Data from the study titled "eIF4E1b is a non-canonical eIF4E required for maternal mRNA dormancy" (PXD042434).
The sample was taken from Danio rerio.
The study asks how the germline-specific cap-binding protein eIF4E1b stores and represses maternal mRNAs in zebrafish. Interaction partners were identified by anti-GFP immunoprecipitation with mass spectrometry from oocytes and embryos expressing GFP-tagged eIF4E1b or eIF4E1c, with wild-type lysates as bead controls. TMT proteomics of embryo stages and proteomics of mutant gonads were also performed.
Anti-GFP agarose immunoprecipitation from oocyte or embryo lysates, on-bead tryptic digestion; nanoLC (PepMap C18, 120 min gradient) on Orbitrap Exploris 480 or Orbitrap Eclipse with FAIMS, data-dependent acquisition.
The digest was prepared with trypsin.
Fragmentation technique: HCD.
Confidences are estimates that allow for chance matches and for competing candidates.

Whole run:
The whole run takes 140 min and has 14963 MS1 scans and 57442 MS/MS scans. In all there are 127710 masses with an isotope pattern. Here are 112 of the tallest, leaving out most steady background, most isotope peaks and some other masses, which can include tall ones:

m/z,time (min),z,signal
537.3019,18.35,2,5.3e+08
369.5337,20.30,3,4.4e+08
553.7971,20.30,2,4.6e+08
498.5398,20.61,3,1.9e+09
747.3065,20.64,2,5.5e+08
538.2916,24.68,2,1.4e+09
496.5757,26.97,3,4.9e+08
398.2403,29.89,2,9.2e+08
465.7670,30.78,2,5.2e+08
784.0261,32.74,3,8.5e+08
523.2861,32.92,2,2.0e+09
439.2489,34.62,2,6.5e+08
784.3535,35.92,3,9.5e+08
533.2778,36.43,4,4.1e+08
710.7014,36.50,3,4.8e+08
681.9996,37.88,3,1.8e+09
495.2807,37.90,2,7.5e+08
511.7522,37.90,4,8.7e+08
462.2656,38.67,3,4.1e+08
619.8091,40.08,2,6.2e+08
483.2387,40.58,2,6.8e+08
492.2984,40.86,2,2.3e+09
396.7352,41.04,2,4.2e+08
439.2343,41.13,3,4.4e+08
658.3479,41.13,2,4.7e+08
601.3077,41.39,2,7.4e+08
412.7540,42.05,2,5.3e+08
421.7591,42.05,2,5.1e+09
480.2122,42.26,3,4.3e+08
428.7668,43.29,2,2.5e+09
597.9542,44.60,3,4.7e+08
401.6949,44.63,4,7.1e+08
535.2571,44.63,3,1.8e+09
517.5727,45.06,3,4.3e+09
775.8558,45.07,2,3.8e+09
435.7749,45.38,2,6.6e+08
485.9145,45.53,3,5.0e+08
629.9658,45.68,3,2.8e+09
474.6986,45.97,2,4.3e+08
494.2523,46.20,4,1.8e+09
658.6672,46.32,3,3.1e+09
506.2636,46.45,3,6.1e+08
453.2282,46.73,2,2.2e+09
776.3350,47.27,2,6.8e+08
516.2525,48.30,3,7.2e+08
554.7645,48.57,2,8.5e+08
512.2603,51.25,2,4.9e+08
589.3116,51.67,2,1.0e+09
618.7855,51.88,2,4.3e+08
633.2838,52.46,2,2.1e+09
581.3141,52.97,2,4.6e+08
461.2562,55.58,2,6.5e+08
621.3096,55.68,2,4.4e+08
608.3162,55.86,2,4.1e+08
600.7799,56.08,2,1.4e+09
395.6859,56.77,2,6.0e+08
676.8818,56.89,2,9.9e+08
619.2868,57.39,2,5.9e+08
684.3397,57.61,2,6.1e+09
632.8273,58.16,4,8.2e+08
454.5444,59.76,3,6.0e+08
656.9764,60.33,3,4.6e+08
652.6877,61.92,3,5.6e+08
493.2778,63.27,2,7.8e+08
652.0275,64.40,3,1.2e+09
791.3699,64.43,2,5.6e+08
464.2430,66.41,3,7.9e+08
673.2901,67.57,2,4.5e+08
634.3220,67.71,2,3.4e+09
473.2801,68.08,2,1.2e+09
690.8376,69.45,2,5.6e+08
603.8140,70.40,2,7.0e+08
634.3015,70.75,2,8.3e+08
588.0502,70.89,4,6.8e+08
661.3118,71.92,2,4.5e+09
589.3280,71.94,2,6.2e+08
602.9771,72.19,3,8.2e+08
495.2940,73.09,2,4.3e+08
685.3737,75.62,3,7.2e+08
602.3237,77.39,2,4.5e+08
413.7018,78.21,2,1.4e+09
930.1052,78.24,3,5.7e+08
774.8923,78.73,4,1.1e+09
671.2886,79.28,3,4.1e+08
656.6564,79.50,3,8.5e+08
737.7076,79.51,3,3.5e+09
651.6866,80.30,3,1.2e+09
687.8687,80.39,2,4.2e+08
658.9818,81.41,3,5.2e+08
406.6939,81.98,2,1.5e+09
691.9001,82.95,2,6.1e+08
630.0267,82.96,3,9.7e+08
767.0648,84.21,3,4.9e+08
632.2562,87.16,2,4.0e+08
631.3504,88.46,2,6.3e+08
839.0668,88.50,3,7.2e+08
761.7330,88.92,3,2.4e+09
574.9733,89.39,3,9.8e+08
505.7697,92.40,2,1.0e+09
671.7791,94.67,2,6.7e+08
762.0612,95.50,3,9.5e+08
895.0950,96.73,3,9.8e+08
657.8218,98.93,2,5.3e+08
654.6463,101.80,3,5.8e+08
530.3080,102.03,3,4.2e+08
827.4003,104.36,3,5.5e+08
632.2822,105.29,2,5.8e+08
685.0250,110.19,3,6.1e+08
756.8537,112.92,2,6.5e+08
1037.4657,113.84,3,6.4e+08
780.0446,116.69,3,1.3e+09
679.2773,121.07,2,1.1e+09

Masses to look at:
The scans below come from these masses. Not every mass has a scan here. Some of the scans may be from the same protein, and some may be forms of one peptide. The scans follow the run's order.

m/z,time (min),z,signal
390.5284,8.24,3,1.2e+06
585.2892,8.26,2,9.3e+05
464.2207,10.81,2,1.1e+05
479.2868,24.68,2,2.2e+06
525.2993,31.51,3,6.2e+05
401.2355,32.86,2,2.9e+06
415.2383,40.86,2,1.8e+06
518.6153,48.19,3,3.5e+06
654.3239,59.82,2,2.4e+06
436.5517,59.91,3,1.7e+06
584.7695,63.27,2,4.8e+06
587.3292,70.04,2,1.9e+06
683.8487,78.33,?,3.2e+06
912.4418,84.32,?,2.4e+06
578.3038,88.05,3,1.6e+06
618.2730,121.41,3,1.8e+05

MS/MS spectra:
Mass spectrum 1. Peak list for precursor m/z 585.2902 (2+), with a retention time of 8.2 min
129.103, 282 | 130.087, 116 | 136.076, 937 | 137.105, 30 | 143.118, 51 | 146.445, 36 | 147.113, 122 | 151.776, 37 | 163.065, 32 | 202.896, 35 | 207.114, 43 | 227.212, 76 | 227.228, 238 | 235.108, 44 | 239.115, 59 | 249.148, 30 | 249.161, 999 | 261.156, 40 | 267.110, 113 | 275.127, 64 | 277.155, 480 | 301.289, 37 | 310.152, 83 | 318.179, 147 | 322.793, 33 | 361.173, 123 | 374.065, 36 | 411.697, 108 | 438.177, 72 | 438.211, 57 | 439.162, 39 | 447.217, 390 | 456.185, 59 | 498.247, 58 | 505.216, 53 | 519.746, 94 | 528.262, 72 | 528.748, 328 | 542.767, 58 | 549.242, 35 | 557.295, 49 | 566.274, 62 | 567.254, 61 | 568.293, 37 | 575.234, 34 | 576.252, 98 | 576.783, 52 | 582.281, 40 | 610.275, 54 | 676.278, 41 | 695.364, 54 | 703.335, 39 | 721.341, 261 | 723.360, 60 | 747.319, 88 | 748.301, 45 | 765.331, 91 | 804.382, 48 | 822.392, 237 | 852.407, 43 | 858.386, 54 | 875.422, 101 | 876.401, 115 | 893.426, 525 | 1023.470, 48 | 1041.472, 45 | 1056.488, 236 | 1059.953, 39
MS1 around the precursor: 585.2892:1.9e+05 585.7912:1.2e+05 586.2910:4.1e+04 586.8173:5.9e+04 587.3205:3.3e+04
Proposed sequence: LYATHHEGNK [firm]
Protein: T-complex protein 1 subunit theta isoform X1 (cct8, A0ACD6B7F7)
Assignments: y(1)-18 = 129.103; y(1)-17 = 130.087; immonium Y = 136.076; y(1) = 147.113; YA-28 internal = 207.114; YA internal = 235.108; TH internal = 239.115; a(2) = 249.161; y(2) = 261.156; HE internal = 267.110; HH internal = 275.127; b(2) = 277.155; ATH internal = 310.152; y(3) = 318.179; y(6)(2+) = 361.173; y(7)(2+) = 411.697; HEGN internal = 438.177; y(8)-18(2+) = 438.211; y(4) = 447.217; THHE internal = 505.216; y(9)-18(2+) = 519.746; y(9)(2+) = 528.748; y(5)-18 = 566.274; y(5)-17 = 567.254; b(5)-18 = 568.293; precursor-17(2+) = 576.783; a(6) = 695.364; y(6)-18 = 703.335; y(6) = 721.341; b(6) = 723.360; y(7)-18 = 804.382; y(7) = 822.392; b(7) = 852.407; y(8)-18 = 875.422; y(8)-17 = 876.401; y(8) = 893.426; b(9) = 1023.470; y(9) = 1056.488

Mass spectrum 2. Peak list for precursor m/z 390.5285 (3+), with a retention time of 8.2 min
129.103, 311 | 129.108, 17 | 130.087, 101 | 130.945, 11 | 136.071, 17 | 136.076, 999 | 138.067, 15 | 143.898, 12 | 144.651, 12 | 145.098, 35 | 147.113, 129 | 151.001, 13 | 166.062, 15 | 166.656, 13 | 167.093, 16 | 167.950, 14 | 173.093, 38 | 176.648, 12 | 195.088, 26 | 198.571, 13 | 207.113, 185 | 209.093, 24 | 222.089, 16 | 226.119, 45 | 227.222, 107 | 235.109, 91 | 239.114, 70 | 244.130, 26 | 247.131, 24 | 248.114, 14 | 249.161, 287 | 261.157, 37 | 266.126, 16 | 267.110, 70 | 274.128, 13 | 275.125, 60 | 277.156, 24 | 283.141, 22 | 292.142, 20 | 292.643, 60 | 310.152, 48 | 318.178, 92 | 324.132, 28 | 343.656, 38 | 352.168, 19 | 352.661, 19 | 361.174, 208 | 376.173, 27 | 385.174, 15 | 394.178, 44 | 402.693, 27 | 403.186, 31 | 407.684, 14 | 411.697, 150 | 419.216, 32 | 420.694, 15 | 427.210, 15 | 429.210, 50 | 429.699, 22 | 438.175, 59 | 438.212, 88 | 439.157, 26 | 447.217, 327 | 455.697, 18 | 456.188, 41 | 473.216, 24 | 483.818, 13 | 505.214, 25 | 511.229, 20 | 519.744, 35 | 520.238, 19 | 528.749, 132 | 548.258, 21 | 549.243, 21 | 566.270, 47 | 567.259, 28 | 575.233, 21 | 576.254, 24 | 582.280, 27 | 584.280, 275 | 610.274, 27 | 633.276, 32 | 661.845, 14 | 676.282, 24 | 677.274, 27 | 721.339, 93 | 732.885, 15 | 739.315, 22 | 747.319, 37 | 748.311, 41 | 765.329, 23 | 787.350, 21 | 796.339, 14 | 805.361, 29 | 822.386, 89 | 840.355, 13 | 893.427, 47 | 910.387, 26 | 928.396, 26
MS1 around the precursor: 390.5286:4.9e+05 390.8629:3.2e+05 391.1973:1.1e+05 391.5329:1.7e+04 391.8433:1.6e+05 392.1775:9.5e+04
The same neutral mass as scan 1, in a different charge state and at about the same time. Recurring here: scan 1's y(3), y(4), y(6), y(6)(2+), y(7), y(7)(2+), y(8) and y(9)(2+).
Proposed sequence: LYATHHEGNK [firm]
Protein: T-complex protein 1 subunit theta isoform X1 (cct8, A0ACD6B7F7)
Assignments: y(1)-18 = 129.103; y(1)-17 = 130.087; immonium Y = 136.076; AT-28 internal = 145.098; y(1) = 147.113; AT internal = 173.093; YA-28 internal = 207.113; YA internal = 235.109; TH internal = 239.114; y(2)-17 = 244.130; HH-28 internal = 247.131; a(2) = 249.161; y(2) = 261.157; HE internal = 267.110; HH internal = 275.125; b(2) = 277.156; ATH-18 internal = 292.142; y(5)(2+) = 292.643; ATH internal = 310.152; y(3) = 318.178; HEG internal = 324.132; y(6)-18(2+) = 352.168; y(6)-17(2+) = 352.661; y(6)(2+) = 361.174; THH internal = 376.173; y(7)-18(2+) = 402.693; y(7)-17(2+) = 403.186; y(7)(2+) = 411.697; y(4)-18 = 429.210; HEGN internal = 438.175; y(8)-18(2+) = 438.212; y(4) = 447.217; YATH internal = 473.216; THHE internal = 505.214; y(9)-18(2+) = 519.744; y(9)-17(2+) = 520.238; y(9)(2+) = 528.749; y(5)-18 = 566.270; y(5)-17 = 567.259; y(5) = 584.280; y(6) = 721.339; y(7)-17 = 805.361; y(7) = 822.386; y(8) = 893.427

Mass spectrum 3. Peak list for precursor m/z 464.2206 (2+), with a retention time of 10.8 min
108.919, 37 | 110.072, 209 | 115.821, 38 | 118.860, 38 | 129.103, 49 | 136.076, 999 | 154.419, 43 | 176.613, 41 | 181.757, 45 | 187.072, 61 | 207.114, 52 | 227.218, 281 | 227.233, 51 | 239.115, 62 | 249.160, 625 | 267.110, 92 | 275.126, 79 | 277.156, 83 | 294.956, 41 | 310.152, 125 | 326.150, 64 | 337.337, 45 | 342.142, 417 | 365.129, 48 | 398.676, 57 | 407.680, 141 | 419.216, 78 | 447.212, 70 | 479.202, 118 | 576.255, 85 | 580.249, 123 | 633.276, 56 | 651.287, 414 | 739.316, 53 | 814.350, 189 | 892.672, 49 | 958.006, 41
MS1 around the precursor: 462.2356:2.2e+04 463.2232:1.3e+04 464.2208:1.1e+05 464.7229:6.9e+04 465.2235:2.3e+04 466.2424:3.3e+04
Relative to scan 2, this peptide measures about 242.14 Da lighter. The peaks in common include that scan's b(2). Shifted by that mass, divided by the ion's charge: that scan's y(5) to 342.142 (y(3) here), y(6) to 479.202 (y(4) here), y(7) to 580.249 (y(5) here), y(8) to 651.287 (y(6) here), y(9)(2+) to 407.680 (y(7)(2+) here).
Proposed sequence: LYATHHEG [firm]
Protein: T-complex protein 1 subunit theta isoform X1 (cct8, A0ACD6B7F7)
Assignments: immonium H = 110.072; immonium Y = 136.076; y(2)-18 = 187.072; TH internal = 239.115; a(2) = 249.160; HE internal = 267.110; HH internal = 275.126; b(2) = 277.156; ATH internal = 310.152; y(6)(2+) = 326.150; y(3) = 342.142; y(7)-18(2+) = 398.676; y(7)(2+) = 407.680; ATHH internal = 447.212; y(4) = 479.202; y(5) = 580.249; y(6)-18 = 633.276; y(6) = 651.287; y(7) = 814.350

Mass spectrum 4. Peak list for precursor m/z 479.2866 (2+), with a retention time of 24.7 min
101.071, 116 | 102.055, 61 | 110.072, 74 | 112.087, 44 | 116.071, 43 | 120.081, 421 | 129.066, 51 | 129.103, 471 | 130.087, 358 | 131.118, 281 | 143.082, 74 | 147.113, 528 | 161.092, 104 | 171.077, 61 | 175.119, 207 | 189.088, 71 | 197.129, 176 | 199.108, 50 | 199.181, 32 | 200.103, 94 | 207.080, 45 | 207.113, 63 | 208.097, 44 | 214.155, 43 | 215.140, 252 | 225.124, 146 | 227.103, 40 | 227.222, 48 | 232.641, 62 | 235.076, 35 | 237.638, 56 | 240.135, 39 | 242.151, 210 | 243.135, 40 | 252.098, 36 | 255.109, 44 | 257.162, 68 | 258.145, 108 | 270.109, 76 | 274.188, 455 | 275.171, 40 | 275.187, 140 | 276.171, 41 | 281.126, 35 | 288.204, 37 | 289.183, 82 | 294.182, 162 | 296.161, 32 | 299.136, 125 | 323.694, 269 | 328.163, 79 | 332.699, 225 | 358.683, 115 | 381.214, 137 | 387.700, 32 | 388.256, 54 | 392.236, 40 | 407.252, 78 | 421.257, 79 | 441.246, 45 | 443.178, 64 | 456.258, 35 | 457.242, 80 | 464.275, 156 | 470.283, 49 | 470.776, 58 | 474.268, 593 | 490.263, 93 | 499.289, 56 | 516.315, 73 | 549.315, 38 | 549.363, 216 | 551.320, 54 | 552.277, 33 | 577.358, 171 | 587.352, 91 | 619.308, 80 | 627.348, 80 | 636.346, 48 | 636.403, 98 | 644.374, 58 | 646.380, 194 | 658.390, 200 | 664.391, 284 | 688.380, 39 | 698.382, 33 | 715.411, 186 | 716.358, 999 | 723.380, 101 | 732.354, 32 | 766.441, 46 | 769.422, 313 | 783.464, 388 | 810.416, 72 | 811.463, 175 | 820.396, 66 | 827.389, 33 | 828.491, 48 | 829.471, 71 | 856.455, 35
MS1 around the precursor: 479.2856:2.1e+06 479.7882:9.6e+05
Proposed sequence: RIHGISFK [firm]
Protein: Large ribosomal subunit protein eL31 (rpl31, Q24JV3)
Assignments: immonium H = 110.072; immonium R-17 = 112.087; immonium F = 120.081; y(1)-18 = 129.103; y(1)-17 = 130.087; y(1) = 147.113; b(4)(2+) = 232.641; GIS-18 internal = 240.135; GIS internal = 258.145; y(2)-18 = 276.171; b(5)(2+) = 289.183; y(2) = 294.182; b(6)-18(2+) = 323.694; b(6)(2+) = 332.699; y(3) = 381.214; b(3) = 407.252; IHGI internal = 421.257; b(4) = 464.275; precursor-18(2+) = 470.283; precursor-17(2+) = 470.776; a(5) = 549.363; y(5) = 551.320; b(5) = 577.358; b(6)-18 = 646.380; b(6) = 664.391; y(6) = 688.380; a(7) = 783.464; b(7) = 811.463
Likely also present: ELAQQIQK (2+), giving b(2) = 243.135; y(2) = 275.171; y(3) = 388.256; y(4) = 516.315; y(5) = 644.374; y(6) = 715.411; y(7) = 828.491

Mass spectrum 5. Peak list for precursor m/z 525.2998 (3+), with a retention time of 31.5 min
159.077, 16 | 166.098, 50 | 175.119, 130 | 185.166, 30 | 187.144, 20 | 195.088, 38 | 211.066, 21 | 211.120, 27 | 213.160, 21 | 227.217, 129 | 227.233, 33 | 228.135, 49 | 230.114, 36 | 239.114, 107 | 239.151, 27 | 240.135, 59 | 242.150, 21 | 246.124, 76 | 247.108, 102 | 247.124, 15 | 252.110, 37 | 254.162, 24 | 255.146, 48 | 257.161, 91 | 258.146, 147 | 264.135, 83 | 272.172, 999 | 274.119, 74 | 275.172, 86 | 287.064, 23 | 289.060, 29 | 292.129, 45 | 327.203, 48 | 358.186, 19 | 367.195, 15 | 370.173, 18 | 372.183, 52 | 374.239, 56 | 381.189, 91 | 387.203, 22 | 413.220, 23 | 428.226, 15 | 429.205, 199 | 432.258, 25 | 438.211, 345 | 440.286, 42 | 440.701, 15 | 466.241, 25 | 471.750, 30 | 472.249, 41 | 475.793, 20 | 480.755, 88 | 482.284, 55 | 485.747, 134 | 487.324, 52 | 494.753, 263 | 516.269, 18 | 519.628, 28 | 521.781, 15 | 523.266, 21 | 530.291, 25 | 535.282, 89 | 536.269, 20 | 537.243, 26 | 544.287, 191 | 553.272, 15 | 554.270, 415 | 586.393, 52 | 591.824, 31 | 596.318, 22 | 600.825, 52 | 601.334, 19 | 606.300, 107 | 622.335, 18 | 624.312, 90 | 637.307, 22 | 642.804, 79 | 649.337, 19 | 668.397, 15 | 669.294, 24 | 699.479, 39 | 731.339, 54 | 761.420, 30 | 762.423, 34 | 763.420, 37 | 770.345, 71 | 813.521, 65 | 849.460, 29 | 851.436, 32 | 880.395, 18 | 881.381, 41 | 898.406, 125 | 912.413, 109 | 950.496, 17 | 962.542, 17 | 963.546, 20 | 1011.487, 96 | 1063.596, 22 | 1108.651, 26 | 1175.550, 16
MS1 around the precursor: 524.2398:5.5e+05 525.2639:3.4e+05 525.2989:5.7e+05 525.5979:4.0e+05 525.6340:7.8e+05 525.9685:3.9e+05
Proposed sequence: HTGAVSAHNIVLVQK [firm]
Protein: Cold shock domain-containing protein E1 isoform X1 (csde1, A0AC58G6C1)
Assignments: a(2) = 211.120; GAV internal = 228.135; TGA internal = 230.114; b(2) = 239.114; y(2)-18 = 257.161; y(2)-17 = 258.146; y(2) = 275.172; NIV internal = 327.203; b(8)-18(2+) = 372.183; y(3) = 374.239; b(8)(2+) = 381.189; b(9)-18(2+) = 429.205; b(9)(2+) = 438.211; NIVL internal = 440.286; b(5) = 466.241; y(8)(2+) = 475.793; b(10)-18(2+) = 485.747; y(4) = 487.324; b(10)(2+) = 494.753; precursor-17(3+) = 519.628; b(11)-18(2+) = 535.282; b(11)(2+) = 544.287; b(6) = 553.272; y(5) = 586.393; b(12)-18(2+) = 591.824; a(7) = 596.318; b(12)(2+) = 600.825; b(7)-18 = 606.300; b(7) = 624.312; y(13)(2+) = 668.397; y(6) = 699.479; y(7) = 813.521; y(10) = 1108.651

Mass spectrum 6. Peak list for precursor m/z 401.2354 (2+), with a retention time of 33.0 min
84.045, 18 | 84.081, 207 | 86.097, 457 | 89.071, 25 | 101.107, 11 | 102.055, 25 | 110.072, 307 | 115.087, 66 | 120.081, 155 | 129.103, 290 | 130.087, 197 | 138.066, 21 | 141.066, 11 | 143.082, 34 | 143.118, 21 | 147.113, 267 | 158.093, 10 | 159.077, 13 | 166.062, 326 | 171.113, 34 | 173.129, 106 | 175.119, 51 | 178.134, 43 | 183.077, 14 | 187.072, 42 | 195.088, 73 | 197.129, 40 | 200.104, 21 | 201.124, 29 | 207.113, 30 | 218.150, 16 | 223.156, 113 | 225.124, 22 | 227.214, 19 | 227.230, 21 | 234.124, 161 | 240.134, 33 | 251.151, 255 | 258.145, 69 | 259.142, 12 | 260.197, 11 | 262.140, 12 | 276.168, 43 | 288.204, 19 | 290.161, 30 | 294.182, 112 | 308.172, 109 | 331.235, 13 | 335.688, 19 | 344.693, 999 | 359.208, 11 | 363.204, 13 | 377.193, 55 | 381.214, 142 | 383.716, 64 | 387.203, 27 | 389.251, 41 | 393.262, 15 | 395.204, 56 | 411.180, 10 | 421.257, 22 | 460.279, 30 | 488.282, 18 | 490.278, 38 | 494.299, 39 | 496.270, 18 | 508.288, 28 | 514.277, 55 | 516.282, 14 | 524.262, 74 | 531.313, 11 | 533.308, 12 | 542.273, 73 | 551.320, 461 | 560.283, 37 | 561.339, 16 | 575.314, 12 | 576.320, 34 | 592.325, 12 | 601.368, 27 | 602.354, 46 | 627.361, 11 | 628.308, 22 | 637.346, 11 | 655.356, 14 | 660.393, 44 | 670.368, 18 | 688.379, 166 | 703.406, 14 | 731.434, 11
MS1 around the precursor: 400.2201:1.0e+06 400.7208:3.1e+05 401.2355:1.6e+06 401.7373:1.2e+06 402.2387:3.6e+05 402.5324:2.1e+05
Against scan 4, the neutral mass is about 156.10 Da lighter. Recurring here: scan 4's y(1), y(2), y(3), y(5) and y(6). Shifted by that mass: that scan's b(3) to 251.151 (b(2) here), b(4) to 308.172 (b(3) here), b(5) to 421.257 (b(4) here), b(6) to 508.288 (b(5) here), b(7) to 655.356 (b(6) here).
Proposed sequence: IHGISFK [firm]
Protein: Large ribosomal subunit protein eL31 (rpl31, Q24JV3)
Assignments: immonium K-17 = 84.081; immonium L/I = 86.097; immonium K = 101.107; immonium H = 110.072; immonium F = 120.081; y(1)-18 = 129.103; y(1)-17 = 130.087; GI-28 internal = 143.118; y(1) = 147.113; GI internal = 171.113; IS-28 internal = 173.129; HG internal = 195.088; IS internal = 201.124; a(2) = 223.156; GIS-18 internal = 240.134; b(2) = 251.151; GIS internal = 258.145; b(3)-18 = 290.161; y(2) = 294.182; b(3) = 308.172; y(6)-18(2+) = 335.688; y(6)(2+) = 344.693; y(3)-18 = 363.204; y(3) = 381.214; a(4) = 393.262; HGIS internal = 395.204; b(4) = 421.257; b(5)-18 = 490.278; y(4) = 494.299; b(5) = 508.288; y(5)-18 = 533.308; y(5) = 551.320; a(6) = 627.361; b(6)-18 = 637.346; b(6) = 655.356; y(6)-18 = 670.368; y(6) = 688.379

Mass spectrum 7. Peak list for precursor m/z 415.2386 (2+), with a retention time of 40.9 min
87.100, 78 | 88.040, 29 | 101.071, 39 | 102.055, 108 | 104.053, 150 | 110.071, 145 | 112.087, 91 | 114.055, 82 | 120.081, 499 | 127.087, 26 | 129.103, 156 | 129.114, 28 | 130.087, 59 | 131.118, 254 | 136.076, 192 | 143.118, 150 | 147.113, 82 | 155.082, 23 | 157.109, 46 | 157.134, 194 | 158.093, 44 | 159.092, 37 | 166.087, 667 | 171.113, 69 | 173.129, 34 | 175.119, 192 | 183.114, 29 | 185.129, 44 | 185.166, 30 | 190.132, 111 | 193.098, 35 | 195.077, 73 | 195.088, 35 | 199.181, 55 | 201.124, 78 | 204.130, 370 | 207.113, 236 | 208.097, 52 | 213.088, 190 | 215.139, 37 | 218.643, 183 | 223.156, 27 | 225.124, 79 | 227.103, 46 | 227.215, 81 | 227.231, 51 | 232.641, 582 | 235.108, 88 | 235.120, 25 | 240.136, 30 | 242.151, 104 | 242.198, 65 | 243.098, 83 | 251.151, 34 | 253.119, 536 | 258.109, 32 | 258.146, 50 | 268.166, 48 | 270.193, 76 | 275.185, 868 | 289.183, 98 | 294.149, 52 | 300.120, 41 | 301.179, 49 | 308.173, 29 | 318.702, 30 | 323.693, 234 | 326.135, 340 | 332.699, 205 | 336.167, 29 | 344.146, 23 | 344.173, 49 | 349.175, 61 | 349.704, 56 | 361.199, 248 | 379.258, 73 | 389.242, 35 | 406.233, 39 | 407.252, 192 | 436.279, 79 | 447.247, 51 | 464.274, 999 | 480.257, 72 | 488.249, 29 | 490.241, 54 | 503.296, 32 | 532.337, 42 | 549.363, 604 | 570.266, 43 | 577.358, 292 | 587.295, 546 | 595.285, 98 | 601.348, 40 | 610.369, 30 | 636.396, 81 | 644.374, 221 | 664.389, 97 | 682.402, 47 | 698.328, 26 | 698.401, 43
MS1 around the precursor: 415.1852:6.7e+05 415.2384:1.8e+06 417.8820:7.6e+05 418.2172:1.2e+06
Against scan 4, this peptide measures about 128.10 Da lighter. The peaks in common include that scan's b(3), b(4), b(4)(2+), b(5), b(5)(2+), b(6) and b(6)(2+). Moved by the same mass: that scan's y(2) to 166.087 (y(1) here), y(3) to 253.119 (y(2) here).
Proposed sequence: RIHGISF [good]
Protein: Large ribosomal subunit protein eL31 (rpl31, Q24JV3)
Assignments: immonium H = 110.071; immonium R-17 = 112.087; immonium F = 120.081; a(1) = 129.114; y(1) = 166.087; b(4)(2+) = 232.641; y(2)-18 = 235.108; GIS-18 internal = 240.136; a(2) = 242.198; y(2) = 253.119; GIS internal = 258.146; b(2) = 270.193; b(5)(2+) = 289.183; IHG internal = 308.173; b(6)-18(2+) = 323.693; b(6)(2+) = 332.699; a(3) = 379.258; b(3)-18 = 389.242; precursor-18(2+) = 406.233; b(3) = 407.252; a(4) = 436.279; b(4)-17 = 447.247; b(4) = 464.274; a(5) = 549.363; b(5) = 577.358; a(6) = 636.396; b(6) = 664.389

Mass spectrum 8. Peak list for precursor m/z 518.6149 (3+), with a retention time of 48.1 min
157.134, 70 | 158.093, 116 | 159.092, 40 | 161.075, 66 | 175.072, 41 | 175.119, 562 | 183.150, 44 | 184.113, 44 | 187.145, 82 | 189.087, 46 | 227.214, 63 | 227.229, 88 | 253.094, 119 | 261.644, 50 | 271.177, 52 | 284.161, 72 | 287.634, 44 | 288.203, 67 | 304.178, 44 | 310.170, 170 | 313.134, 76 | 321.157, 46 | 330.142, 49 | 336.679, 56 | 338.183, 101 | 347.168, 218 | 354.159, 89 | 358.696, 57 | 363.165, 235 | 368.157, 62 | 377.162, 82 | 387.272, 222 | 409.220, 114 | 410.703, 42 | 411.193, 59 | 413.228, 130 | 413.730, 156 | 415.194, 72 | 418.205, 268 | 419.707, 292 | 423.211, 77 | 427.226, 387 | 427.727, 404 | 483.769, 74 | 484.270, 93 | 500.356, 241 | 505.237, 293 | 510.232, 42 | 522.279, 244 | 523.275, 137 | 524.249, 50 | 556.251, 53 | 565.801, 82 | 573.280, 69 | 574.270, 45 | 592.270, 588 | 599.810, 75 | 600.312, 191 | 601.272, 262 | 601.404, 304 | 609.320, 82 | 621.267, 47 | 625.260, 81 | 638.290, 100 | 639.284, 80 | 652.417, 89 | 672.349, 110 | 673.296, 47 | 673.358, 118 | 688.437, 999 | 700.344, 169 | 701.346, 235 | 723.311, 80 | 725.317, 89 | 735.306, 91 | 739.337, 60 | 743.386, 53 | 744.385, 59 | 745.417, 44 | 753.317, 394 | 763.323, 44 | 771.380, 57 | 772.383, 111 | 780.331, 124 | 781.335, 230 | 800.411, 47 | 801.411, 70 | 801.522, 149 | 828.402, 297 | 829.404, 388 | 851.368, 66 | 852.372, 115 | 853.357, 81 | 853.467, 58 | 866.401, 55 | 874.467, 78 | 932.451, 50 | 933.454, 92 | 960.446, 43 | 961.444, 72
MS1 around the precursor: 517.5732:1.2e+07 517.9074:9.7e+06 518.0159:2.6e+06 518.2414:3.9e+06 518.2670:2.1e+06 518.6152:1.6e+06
Proposed sequence: HDKEDGAISTLVIR [firm]
Protein: T-complex protein 1 subunit theta isoform X1 (cct8, A0ACD6B7F7)
Assignments: y(1)-17 = 158.093; y(1) = 175.119; b(2) = 253.094; y(2)-17 = 271.177; y(2) = 288.203; b(5)(2+) = 313.134; b(7)-18(2+) = 368.157; b(7)(2+) = 377.162; y(3) = 387.272; y(4) = 500.356; b(4) = 510.232; y(5) = 601.404; b(5) = 625.260; y(6) = 688.437; b(7)-18 = 735.306; b(7) = 753.317; y(7) = 801.522; b(8) = 866.401
Likely also present: RHEVPPHIYSITDNAYR (4+), giving y(2) = 338.183; y(3) = 409.220; b(3) = 423.211; b(4) = 522.279; y(5) = 638.290; y(6) = 739.337

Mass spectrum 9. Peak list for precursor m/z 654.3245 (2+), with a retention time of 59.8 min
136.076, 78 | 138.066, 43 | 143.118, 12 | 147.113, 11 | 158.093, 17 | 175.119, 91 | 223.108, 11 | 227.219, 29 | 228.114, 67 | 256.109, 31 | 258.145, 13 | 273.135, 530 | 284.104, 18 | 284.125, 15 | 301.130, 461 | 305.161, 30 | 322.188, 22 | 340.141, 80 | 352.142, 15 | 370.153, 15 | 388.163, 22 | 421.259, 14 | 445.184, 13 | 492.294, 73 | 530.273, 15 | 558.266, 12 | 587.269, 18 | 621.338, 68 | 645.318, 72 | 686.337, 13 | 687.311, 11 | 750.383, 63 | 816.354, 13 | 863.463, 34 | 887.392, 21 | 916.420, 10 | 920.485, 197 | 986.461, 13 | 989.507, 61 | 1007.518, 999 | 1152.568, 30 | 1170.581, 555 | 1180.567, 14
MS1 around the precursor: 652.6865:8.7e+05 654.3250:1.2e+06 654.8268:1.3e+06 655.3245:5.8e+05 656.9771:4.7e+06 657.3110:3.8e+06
Proposed sequence: HYSGLEEAVFR [firm]
Protein: T-complex protein 1 subunit theta isoform X1 (cct8, A0ACD6B7F7)
Assignments: immonium Y = 136.076; y(1)-17 = 158.093; y(1) = 175.119; SGL internal = 258.145; a(2) = 273.135; b(2) = 301.130; y(2)-17 = 305.161; y(2) = 322.188; b(3)-18 = 370.153; b(3) = 388.163; y(3) = 421.259; b(4) = 445.184; y(4) = 492.294; a(5) = 530.273; b(5) = 558.266; y(5) = 621.338; precursor-18(2+) = 645.318; b(6) = 687.311; y(6) = 750.383; b(7) = 816.354; y(7) = 863.463; b(8) = 887.392; y(8) = 920.485; b(9) = 986.461; y(9)-18 = 989.507; y(9) = 1007.518; y(10)-18 = 1152.568; y(10) = 1170.581

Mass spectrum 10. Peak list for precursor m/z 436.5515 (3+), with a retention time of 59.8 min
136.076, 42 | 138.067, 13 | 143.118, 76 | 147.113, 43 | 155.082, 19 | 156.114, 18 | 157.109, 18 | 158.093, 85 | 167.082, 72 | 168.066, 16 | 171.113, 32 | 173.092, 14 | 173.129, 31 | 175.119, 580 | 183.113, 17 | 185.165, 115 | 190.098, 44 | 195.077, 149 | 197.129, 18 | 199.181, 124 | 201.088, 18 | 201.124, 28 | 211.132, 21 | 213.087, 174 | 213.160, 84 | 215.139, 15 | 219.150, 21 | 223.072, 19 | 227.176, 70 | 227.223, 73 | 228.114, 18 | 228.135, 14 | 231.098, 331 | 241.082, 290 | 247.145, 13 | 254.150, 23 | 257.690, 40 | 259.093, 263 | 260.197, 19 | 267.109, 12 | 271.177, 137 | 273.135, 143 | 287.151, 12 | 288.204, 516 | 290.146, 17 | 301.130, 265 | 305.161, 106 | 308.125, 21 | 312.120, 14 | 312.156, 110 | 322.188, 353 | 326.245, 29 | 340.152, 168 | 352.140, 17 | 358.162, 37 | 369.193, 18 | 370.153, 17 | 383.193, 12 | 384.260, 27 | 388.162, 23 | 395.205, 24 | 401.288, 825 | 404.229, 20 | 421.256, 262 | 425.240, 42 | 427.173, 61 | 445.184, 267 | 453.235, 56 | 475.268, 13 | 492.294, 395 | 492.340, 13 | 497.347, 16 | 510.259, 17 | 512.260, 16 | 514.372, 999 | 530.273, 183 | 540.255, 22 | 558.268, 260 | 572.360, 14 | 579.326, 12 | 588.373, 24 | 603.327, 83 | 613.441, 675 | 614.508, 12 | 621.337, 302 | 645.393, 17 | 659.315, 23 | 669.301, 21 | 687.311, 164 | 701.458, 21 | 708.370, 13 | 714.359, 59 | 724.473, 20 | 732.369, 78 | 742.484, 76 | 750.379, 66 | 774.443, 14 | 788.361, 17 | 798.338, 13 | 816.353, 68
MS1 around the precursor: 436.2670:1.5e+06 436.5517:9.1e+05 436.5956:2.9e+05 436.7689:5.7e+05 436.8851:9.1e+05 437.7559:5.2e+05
Same neutral mass as scan 9, at another charge and at about the same time. Shared peaks include scan 9's b(6), b(7), y(1), y(2), y(3), y(4), y(5) and y(6).
Proposed sequence: HYSGLEEAVFR [firm]
Protein: T-complex protein 1 subunit theta isoform X1 (cct8, A0ACD6B7F7)
Assignments: immonium Y = 136.076; y(1)-18 = 157.109; y(1)-17 = 158.093; y(1) = 175.119; y(3)(2+) = 211.132; a(2) = 273.135; b(2) = 301.130; y(2)-17 = 305.161; YSG internal = 308.125; y(2) = 322.188; b(3)-18 = 370.153; b(3) = 388.162; y(3)-17 = 404.229; y(3) = 421.256; b(4)-18 = 427.173; b(4) = 445.184; y(4)-17 = 475.268; y(4) = 492.294; a(5) = 530.273; b(5)-18 = 540.255; b(5) = 558.268; y(5)-18 = 603.327; y(5) = 621.337; a(6) = 659.315; b(6)-18 = 669.301; b(6) = 687.311; y(6)-18 = 732.369; y(6) = 750.379; a(7) = 788.361; b(7)-18 = 798.338; b(7) = 816.353
Likely also present: EEVLILR (2+), giving b(2) = 259.093; y(2) = 288.204; b(3) = 358.162; y(3) = 401.288; y(4) = 514.372; y(5) = 613.441; y(6) = 742.484

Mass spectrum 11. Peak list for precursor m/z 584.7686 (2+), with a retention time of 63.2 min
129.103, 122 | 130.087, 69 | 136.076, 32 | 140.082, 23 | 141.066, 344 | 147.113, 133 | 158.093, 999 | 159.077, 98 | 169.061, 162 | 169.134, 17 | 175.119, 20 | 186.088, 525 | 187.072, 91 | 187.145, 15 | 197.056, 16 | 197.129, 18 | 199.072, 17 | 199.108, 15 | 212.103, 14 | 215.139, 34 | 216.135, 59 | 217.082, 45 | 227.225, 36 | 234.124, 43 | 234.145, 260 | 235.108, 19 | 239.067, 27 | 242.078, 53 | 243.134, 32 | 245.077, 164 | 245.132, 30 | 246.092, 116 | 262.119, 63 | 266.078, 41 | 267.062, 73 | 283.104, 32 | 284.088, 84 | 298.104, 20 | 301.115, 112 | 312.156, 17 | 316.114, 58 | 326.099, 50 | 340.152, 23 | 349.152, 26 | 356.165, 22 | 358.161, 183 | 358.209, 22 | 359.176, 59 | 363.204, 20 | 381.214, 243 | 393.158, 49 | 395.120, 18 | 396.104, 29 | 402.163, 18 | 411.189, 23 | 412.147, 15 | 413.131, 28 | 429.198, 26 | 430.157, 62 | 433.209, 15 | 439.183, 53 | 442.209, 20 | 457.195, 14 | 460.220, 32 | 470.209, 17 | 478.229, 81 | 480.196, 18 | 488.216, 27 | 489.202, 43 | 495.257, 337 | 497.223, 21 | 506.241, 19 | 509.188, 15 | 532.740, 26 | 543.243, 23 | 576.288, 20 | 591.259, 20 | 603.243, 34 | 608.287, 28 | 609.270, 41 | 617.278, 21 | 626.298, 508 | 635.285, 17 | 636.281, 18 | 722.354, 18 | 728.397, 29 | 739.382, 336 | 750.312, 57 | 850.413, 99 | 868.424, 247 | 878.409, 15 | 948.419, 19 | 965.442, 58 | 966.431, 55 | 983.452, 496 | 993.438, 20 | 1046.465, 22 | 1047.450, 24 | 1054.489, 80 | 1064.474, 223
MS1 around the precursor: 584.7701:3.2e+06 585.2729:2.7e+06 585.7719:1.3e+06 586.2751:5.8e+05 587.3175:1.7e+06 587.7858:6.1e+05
Proposed sequence: NADELMNFSK [firm]
Protein: T-complex protein 1 subunit theta isoform X1 (cct8, A0ACD6B7F7)
Assignments: y(1)-18 = 129.103; y(1)-17 = 130.087; y(1) = 147.113; a(2) = 158.093; AD-28 internal = 159.077; b(2)-17 = 169.061; b(2) = 186.088; AD internal = 187.072; EL-28 internal = 215.139; y(2)-18 = 216.135; DE-28 internal = 217.082; NF-28 internal = 234.124; y(2) = 234.145; FS internal = 235.108; EL internal = 243.134; DE internal = 245.077; LM internal = 245.132; MN internal = 246.092; NF internal = 262.119; b(3)-18 = 283.104; b(3)-17 = 284.088; ADE-18 internal = 298.104; b(3) = 301.115; ADE internal = 316.114; DEL-18 internal = 340.152; NFS internal = 349.152; DEL internal = 358.161; LMN internal = 359.176; y(3)-18 = 363.204; y(3) = 381.214; MNF internal = 393.158; a(4) = 402.163; b(4)-18 = 412.147; b(4)-17 = 413.131; ADEL internal = 429.198; b(4) = 430.157; y(4)-17 = 478.229; MNFS internal = 480.196; ELMN internal = 488.216; DELM internal = 489.202; y(4) = 495.257; LMNF internal = 506.241; b(5) = 543.243; y(5)-18 = 608.287; y(5)-17 = 609.270; y(5) = 626.298; y(6)-17 = 722.354; y(6) = 739.382; y(7)-18 = 850.413; y(7) = 868.424; y(8)-18 = 965.442; y(8)-17 = 966.431; y(8) = 983.452; y(9) = 1054.489

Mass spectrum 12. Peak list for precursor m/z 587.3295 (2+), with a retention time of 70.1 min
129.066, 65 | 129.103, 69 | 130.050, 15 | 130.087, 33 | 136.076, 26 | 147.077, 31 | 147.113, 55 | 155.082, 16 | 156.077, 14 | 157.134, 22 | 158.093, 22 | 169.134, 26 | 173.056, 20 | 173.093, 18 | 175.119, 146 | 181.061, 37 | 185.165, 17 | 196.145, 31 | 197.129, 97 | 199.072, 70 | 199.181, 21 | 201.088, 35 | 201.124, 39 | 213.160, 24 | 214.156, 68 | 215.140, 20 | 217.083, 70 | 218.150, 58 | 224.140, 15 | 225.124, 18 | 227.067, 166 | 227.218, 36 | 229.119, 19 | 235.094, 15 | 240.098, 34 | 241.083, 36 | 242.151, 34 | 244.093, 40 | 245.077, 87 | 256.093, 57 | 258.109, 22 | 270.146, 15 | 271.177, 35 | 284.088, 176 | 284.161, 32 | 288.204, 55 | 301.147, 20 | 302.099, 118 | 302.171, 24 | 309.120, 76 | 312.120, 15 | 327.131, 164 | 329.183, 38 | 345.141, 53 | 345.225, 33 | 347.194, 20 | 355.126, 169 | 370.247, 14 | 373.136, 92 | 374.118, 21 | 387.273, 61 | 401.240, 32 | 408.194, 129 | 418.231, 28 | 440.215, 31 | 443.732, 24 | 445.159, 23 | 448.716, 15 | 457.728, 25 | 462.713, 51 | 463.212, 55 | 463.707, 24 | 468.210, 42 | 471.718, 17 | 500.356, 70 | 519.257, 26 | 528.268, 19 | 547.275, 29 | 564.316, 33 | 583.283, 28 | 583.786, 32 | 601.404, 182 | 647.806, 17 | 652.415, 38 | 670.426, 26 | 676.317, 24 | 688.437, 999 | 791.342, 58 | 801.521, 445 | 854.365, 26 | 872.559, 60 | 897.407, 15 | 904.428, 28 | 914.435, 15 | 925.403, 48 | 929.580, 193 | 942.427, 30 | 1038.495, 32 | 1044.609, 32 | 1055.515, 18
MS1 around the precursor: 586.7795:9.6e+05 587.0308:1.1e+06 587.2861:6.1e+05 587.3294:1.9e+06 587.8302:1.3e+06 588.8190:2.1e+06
Compared with scan 8, this peptide measures about 380.18 Da lighter. Shared peaks include that scan's y(1), y(2), y(3), y(4), y(5), y(6) and y(7). Shifted by that mass: that scan's b(5) to 245.077 (b(2) here), b(7) to 373.136 (b(4) here).
Proposed sequence: EDGAISTLVIR [firm]
Protein: T-complex protein 1 subunit theta isoform X1 (cct8, A0ACD6B7F7)
Assignments: GA internal = 129.066; y(1)-17 = 158.093; DG internal = 173.056; y(1) = 175.119; LV-28 internal = 185.165; TL-18 internal = 197.129; IS internal = 201.124; LV internal = 213.160; TL internal = 215.140; a(2) = 217.083; b(2)-18 = 227.067; DGA internal = 244.093; b(2) = 245.077; y(2)-17 = 271.177; b(3)-18 = 284.088; IST-18 internal = 284.161; y(2) = 288.204; b(3) = 302.099; IST internal = 302.171; GAIS internal = 329.183; a(4) = 345.141; b(4)-18 = 355.126; y(3)-17 = 370.247; b(4) = 373.136; y(3) = 387.273; STLV internal = 401.240; b(5)-18 = 468.210; y(4) = 500.356; y(5) = 601.404; y(6)-18 = 670.426; y(6) = 688.437; y(7) = 801.521; y(8) = 872.559; y(9) = 929.580; y(10) = 1044.609
Likely also present: QIEDDRNALQEQLDEEAEAK (4+), giving y(1) = 147.113; y(2) = 218.150; b(2) = 242.151; y(3) = 347.194; y(4) = 418.231; y(5) = 547.275; y(6) = 676.317; y(7) = 791.342; y(8) = 904.428; b(8) = 942.427; b(9) = 1055.515

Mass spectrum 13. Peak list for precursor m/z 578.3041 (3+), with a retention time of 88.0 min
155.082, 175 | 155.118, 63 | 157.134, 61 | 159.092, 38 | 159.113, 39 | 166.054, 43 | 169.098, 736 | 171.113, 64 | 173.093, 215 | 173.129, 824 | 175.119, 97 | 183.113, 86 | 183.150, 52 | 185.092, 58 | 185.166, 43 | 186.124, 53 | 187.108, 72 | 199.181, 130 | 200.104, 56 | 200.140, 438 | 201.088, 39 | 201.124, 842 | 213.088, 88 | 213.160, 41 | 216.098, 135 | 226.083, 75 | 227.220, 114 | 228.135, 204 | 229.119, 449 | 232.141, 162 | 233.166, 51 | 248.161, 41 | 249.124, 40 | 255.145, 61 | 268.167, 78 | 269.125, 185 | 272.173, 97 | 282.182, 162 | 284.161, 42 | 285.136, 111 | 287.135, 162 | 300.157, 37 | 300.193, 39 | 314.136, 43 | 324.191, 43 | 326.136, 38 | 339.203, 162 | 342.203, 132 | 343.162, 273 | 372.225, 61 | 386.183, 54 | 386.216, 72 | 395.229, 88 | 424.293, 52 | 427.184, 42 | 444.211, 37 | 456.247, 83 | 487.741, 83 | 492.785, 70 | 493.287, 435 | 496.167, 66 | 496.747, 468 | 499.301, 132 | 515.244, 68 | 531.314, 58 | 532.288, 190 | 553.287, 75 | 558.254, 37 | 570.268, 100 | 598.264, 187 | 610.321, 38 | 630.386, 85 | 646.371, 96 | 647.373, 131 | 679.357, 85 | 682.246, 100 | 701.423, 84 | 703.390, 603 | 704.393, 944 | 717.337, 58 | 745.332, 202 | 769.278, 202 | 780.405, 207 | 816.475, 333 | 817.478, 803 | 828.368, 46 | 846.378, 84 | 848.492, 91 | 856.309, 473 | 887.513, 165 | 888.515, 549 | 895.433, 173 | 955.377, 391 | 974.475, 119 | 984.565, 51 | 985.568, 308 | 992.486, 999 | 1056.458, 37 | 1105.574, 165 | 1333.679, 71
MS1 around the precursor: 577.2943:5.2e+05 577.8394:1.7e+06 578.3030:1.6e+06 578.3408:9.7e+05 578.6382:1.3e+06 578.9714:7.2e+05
Proposed sequence: ATNIDILPDTFHFTK [firm]
Protein: Cold shock domain-containing protein E1 isoform X1 (csde1, A0AC58G6C1)
Assignments: b(2)-18 = 155.082; b(2) = 173.093; y(2) = 248.161; b(3)-18 = 269.125; b(3) = 287.135; PDT internal = 314.136; IDI internal = 342.203; NID internal = 343.162; TFH internal = 386.183; y(3) = 395.229; TNID internal = 444.211; NIDI internal = 456.247; y(8)-18(2+) = 487.741; y(8)(2+) = 496.747; b(5) = 515.244; y(4) = 532.288; y(9)(2+) = 553.287; PDTFH internal = 598.264; b(6)-18 = 610.321; y(5) = 679.357; PDTFHF internal = 745.332; y(6) = 780.405; y(7) = 895.433; y(8)-18 = 974.475; y(8) = 992.486; y(9) = 1105.574; y(11) = 1333.679
Likely also present: GLPALGFINPR (2+), giving b(2) = 171.113; y(1) = 175.119; b(3) = 268.167; y(2) = 272.173; b(4) = 339.203; y(3) = 386.216; y(4) = 499.301; y(5) = 646.371; y(6) = 703.390; y(7) = 816.475; y(8) = 887.513; y(9) = 984.565

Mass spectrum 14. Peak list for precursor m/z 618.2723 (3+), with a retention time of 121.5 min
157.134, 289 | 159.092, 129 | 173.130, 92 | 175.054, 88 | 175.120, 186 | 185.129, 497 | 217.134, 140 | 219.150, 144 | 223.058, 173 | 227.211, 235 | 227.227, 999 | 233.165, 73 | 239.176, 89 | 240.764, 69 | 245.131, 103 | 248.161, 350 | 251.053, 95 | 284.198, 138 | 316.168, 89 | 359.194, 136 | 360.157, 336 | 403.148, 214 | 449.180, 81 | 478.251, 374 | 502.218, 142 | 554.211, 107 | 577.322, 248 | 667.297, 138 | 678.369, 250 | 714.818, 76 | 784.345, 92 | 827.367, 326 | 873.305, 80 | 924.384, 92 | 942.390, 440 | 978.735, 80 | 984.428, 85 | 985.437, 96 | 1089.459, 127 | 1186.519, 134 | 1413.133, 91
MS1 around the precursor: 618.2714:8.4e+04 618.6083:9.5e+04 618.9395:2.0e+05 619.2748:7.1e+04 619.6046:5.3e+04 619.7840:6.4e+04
Proposed sequence: IAVFSC[+45.9877]PFDC[+45.9877]TVTETK [good]
Protein: T-complex protein 1 subunit theta isoform X1 (cct8, A0ACD6B7F7)
Assignments: a(2) = 157.134; b(2) = 185.129; PF-28 internal = 217.134; C[+45.9877]T-28 internal = 223.058; PF internal = 245.131; y(2) = 248.161; C[+45.9877]T internal = 251.053; b(3) = 284.198; y(3)-18 = 359.194; PFD internal = 360.157; y(4) = 478.251; y(5) = 577.322; b(6) = 667.297; y(6) = 678.369; y(7) = 827.367; y(8)-18 = 924.384; y(8) = 942.390; y(9) = 1089.459; y(10) = 1186.519

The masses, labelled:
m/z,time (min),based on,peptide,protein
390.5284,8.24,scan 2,LYATHHEGNK,cct8
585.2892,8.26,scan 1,LYATHHEGNK,cct8
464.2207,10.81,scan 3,LYATHHEG,cct8
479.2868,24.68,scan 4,RIHGISFK,rpl31
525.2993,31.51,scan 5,HTGAVSAHNIVLVQK,csde1
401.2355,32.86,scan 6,IHGISFK,rpl31
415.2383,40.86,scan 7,RIHGISF,rpl31
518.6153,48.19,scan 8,HDKEDGAISTLVIR,cct8
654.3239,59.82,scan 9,HYSGLEEAVFR,cct8
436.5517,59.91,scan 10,HYSGLEEAVFR,cct8
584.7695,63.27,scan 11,NADELMNFSK,cct8
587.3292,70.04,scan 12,EDGAISTLVIR,cct8
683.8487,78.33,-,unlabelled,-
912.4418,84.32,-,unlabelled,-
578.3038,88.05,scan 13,ATNIDILPDTFHFTK,csde1
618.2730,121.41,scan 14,IAVFSC[+45.9877]PFDC[+45.9877]TVTETK,cct8

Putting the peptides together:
- Scans 1, 2, 3, 8, 9, 10, 11, 12 and 14: 7 peptides of T-complex protein 1 subunit theta isoform X1 (cct8, A0ACD6B7F7). These scans cover residues 21-31, 239-254, 261-270, 365-378 and 467-476 of its 558 residues.
- Scans 4, 6 and 7: 3 peptides of Large ribosomal subunit protein eL31 (rpl31, Q24JV3). These scans cover residues 30-37 of its 123 residues.
- Scans 5 and 13: 2 peptides of Cold shock domain-containing protein E1 isoform X1 (csde1, A0AC58G6C1). These scans cover residues 232-246 and 397-411 of its 884 residues.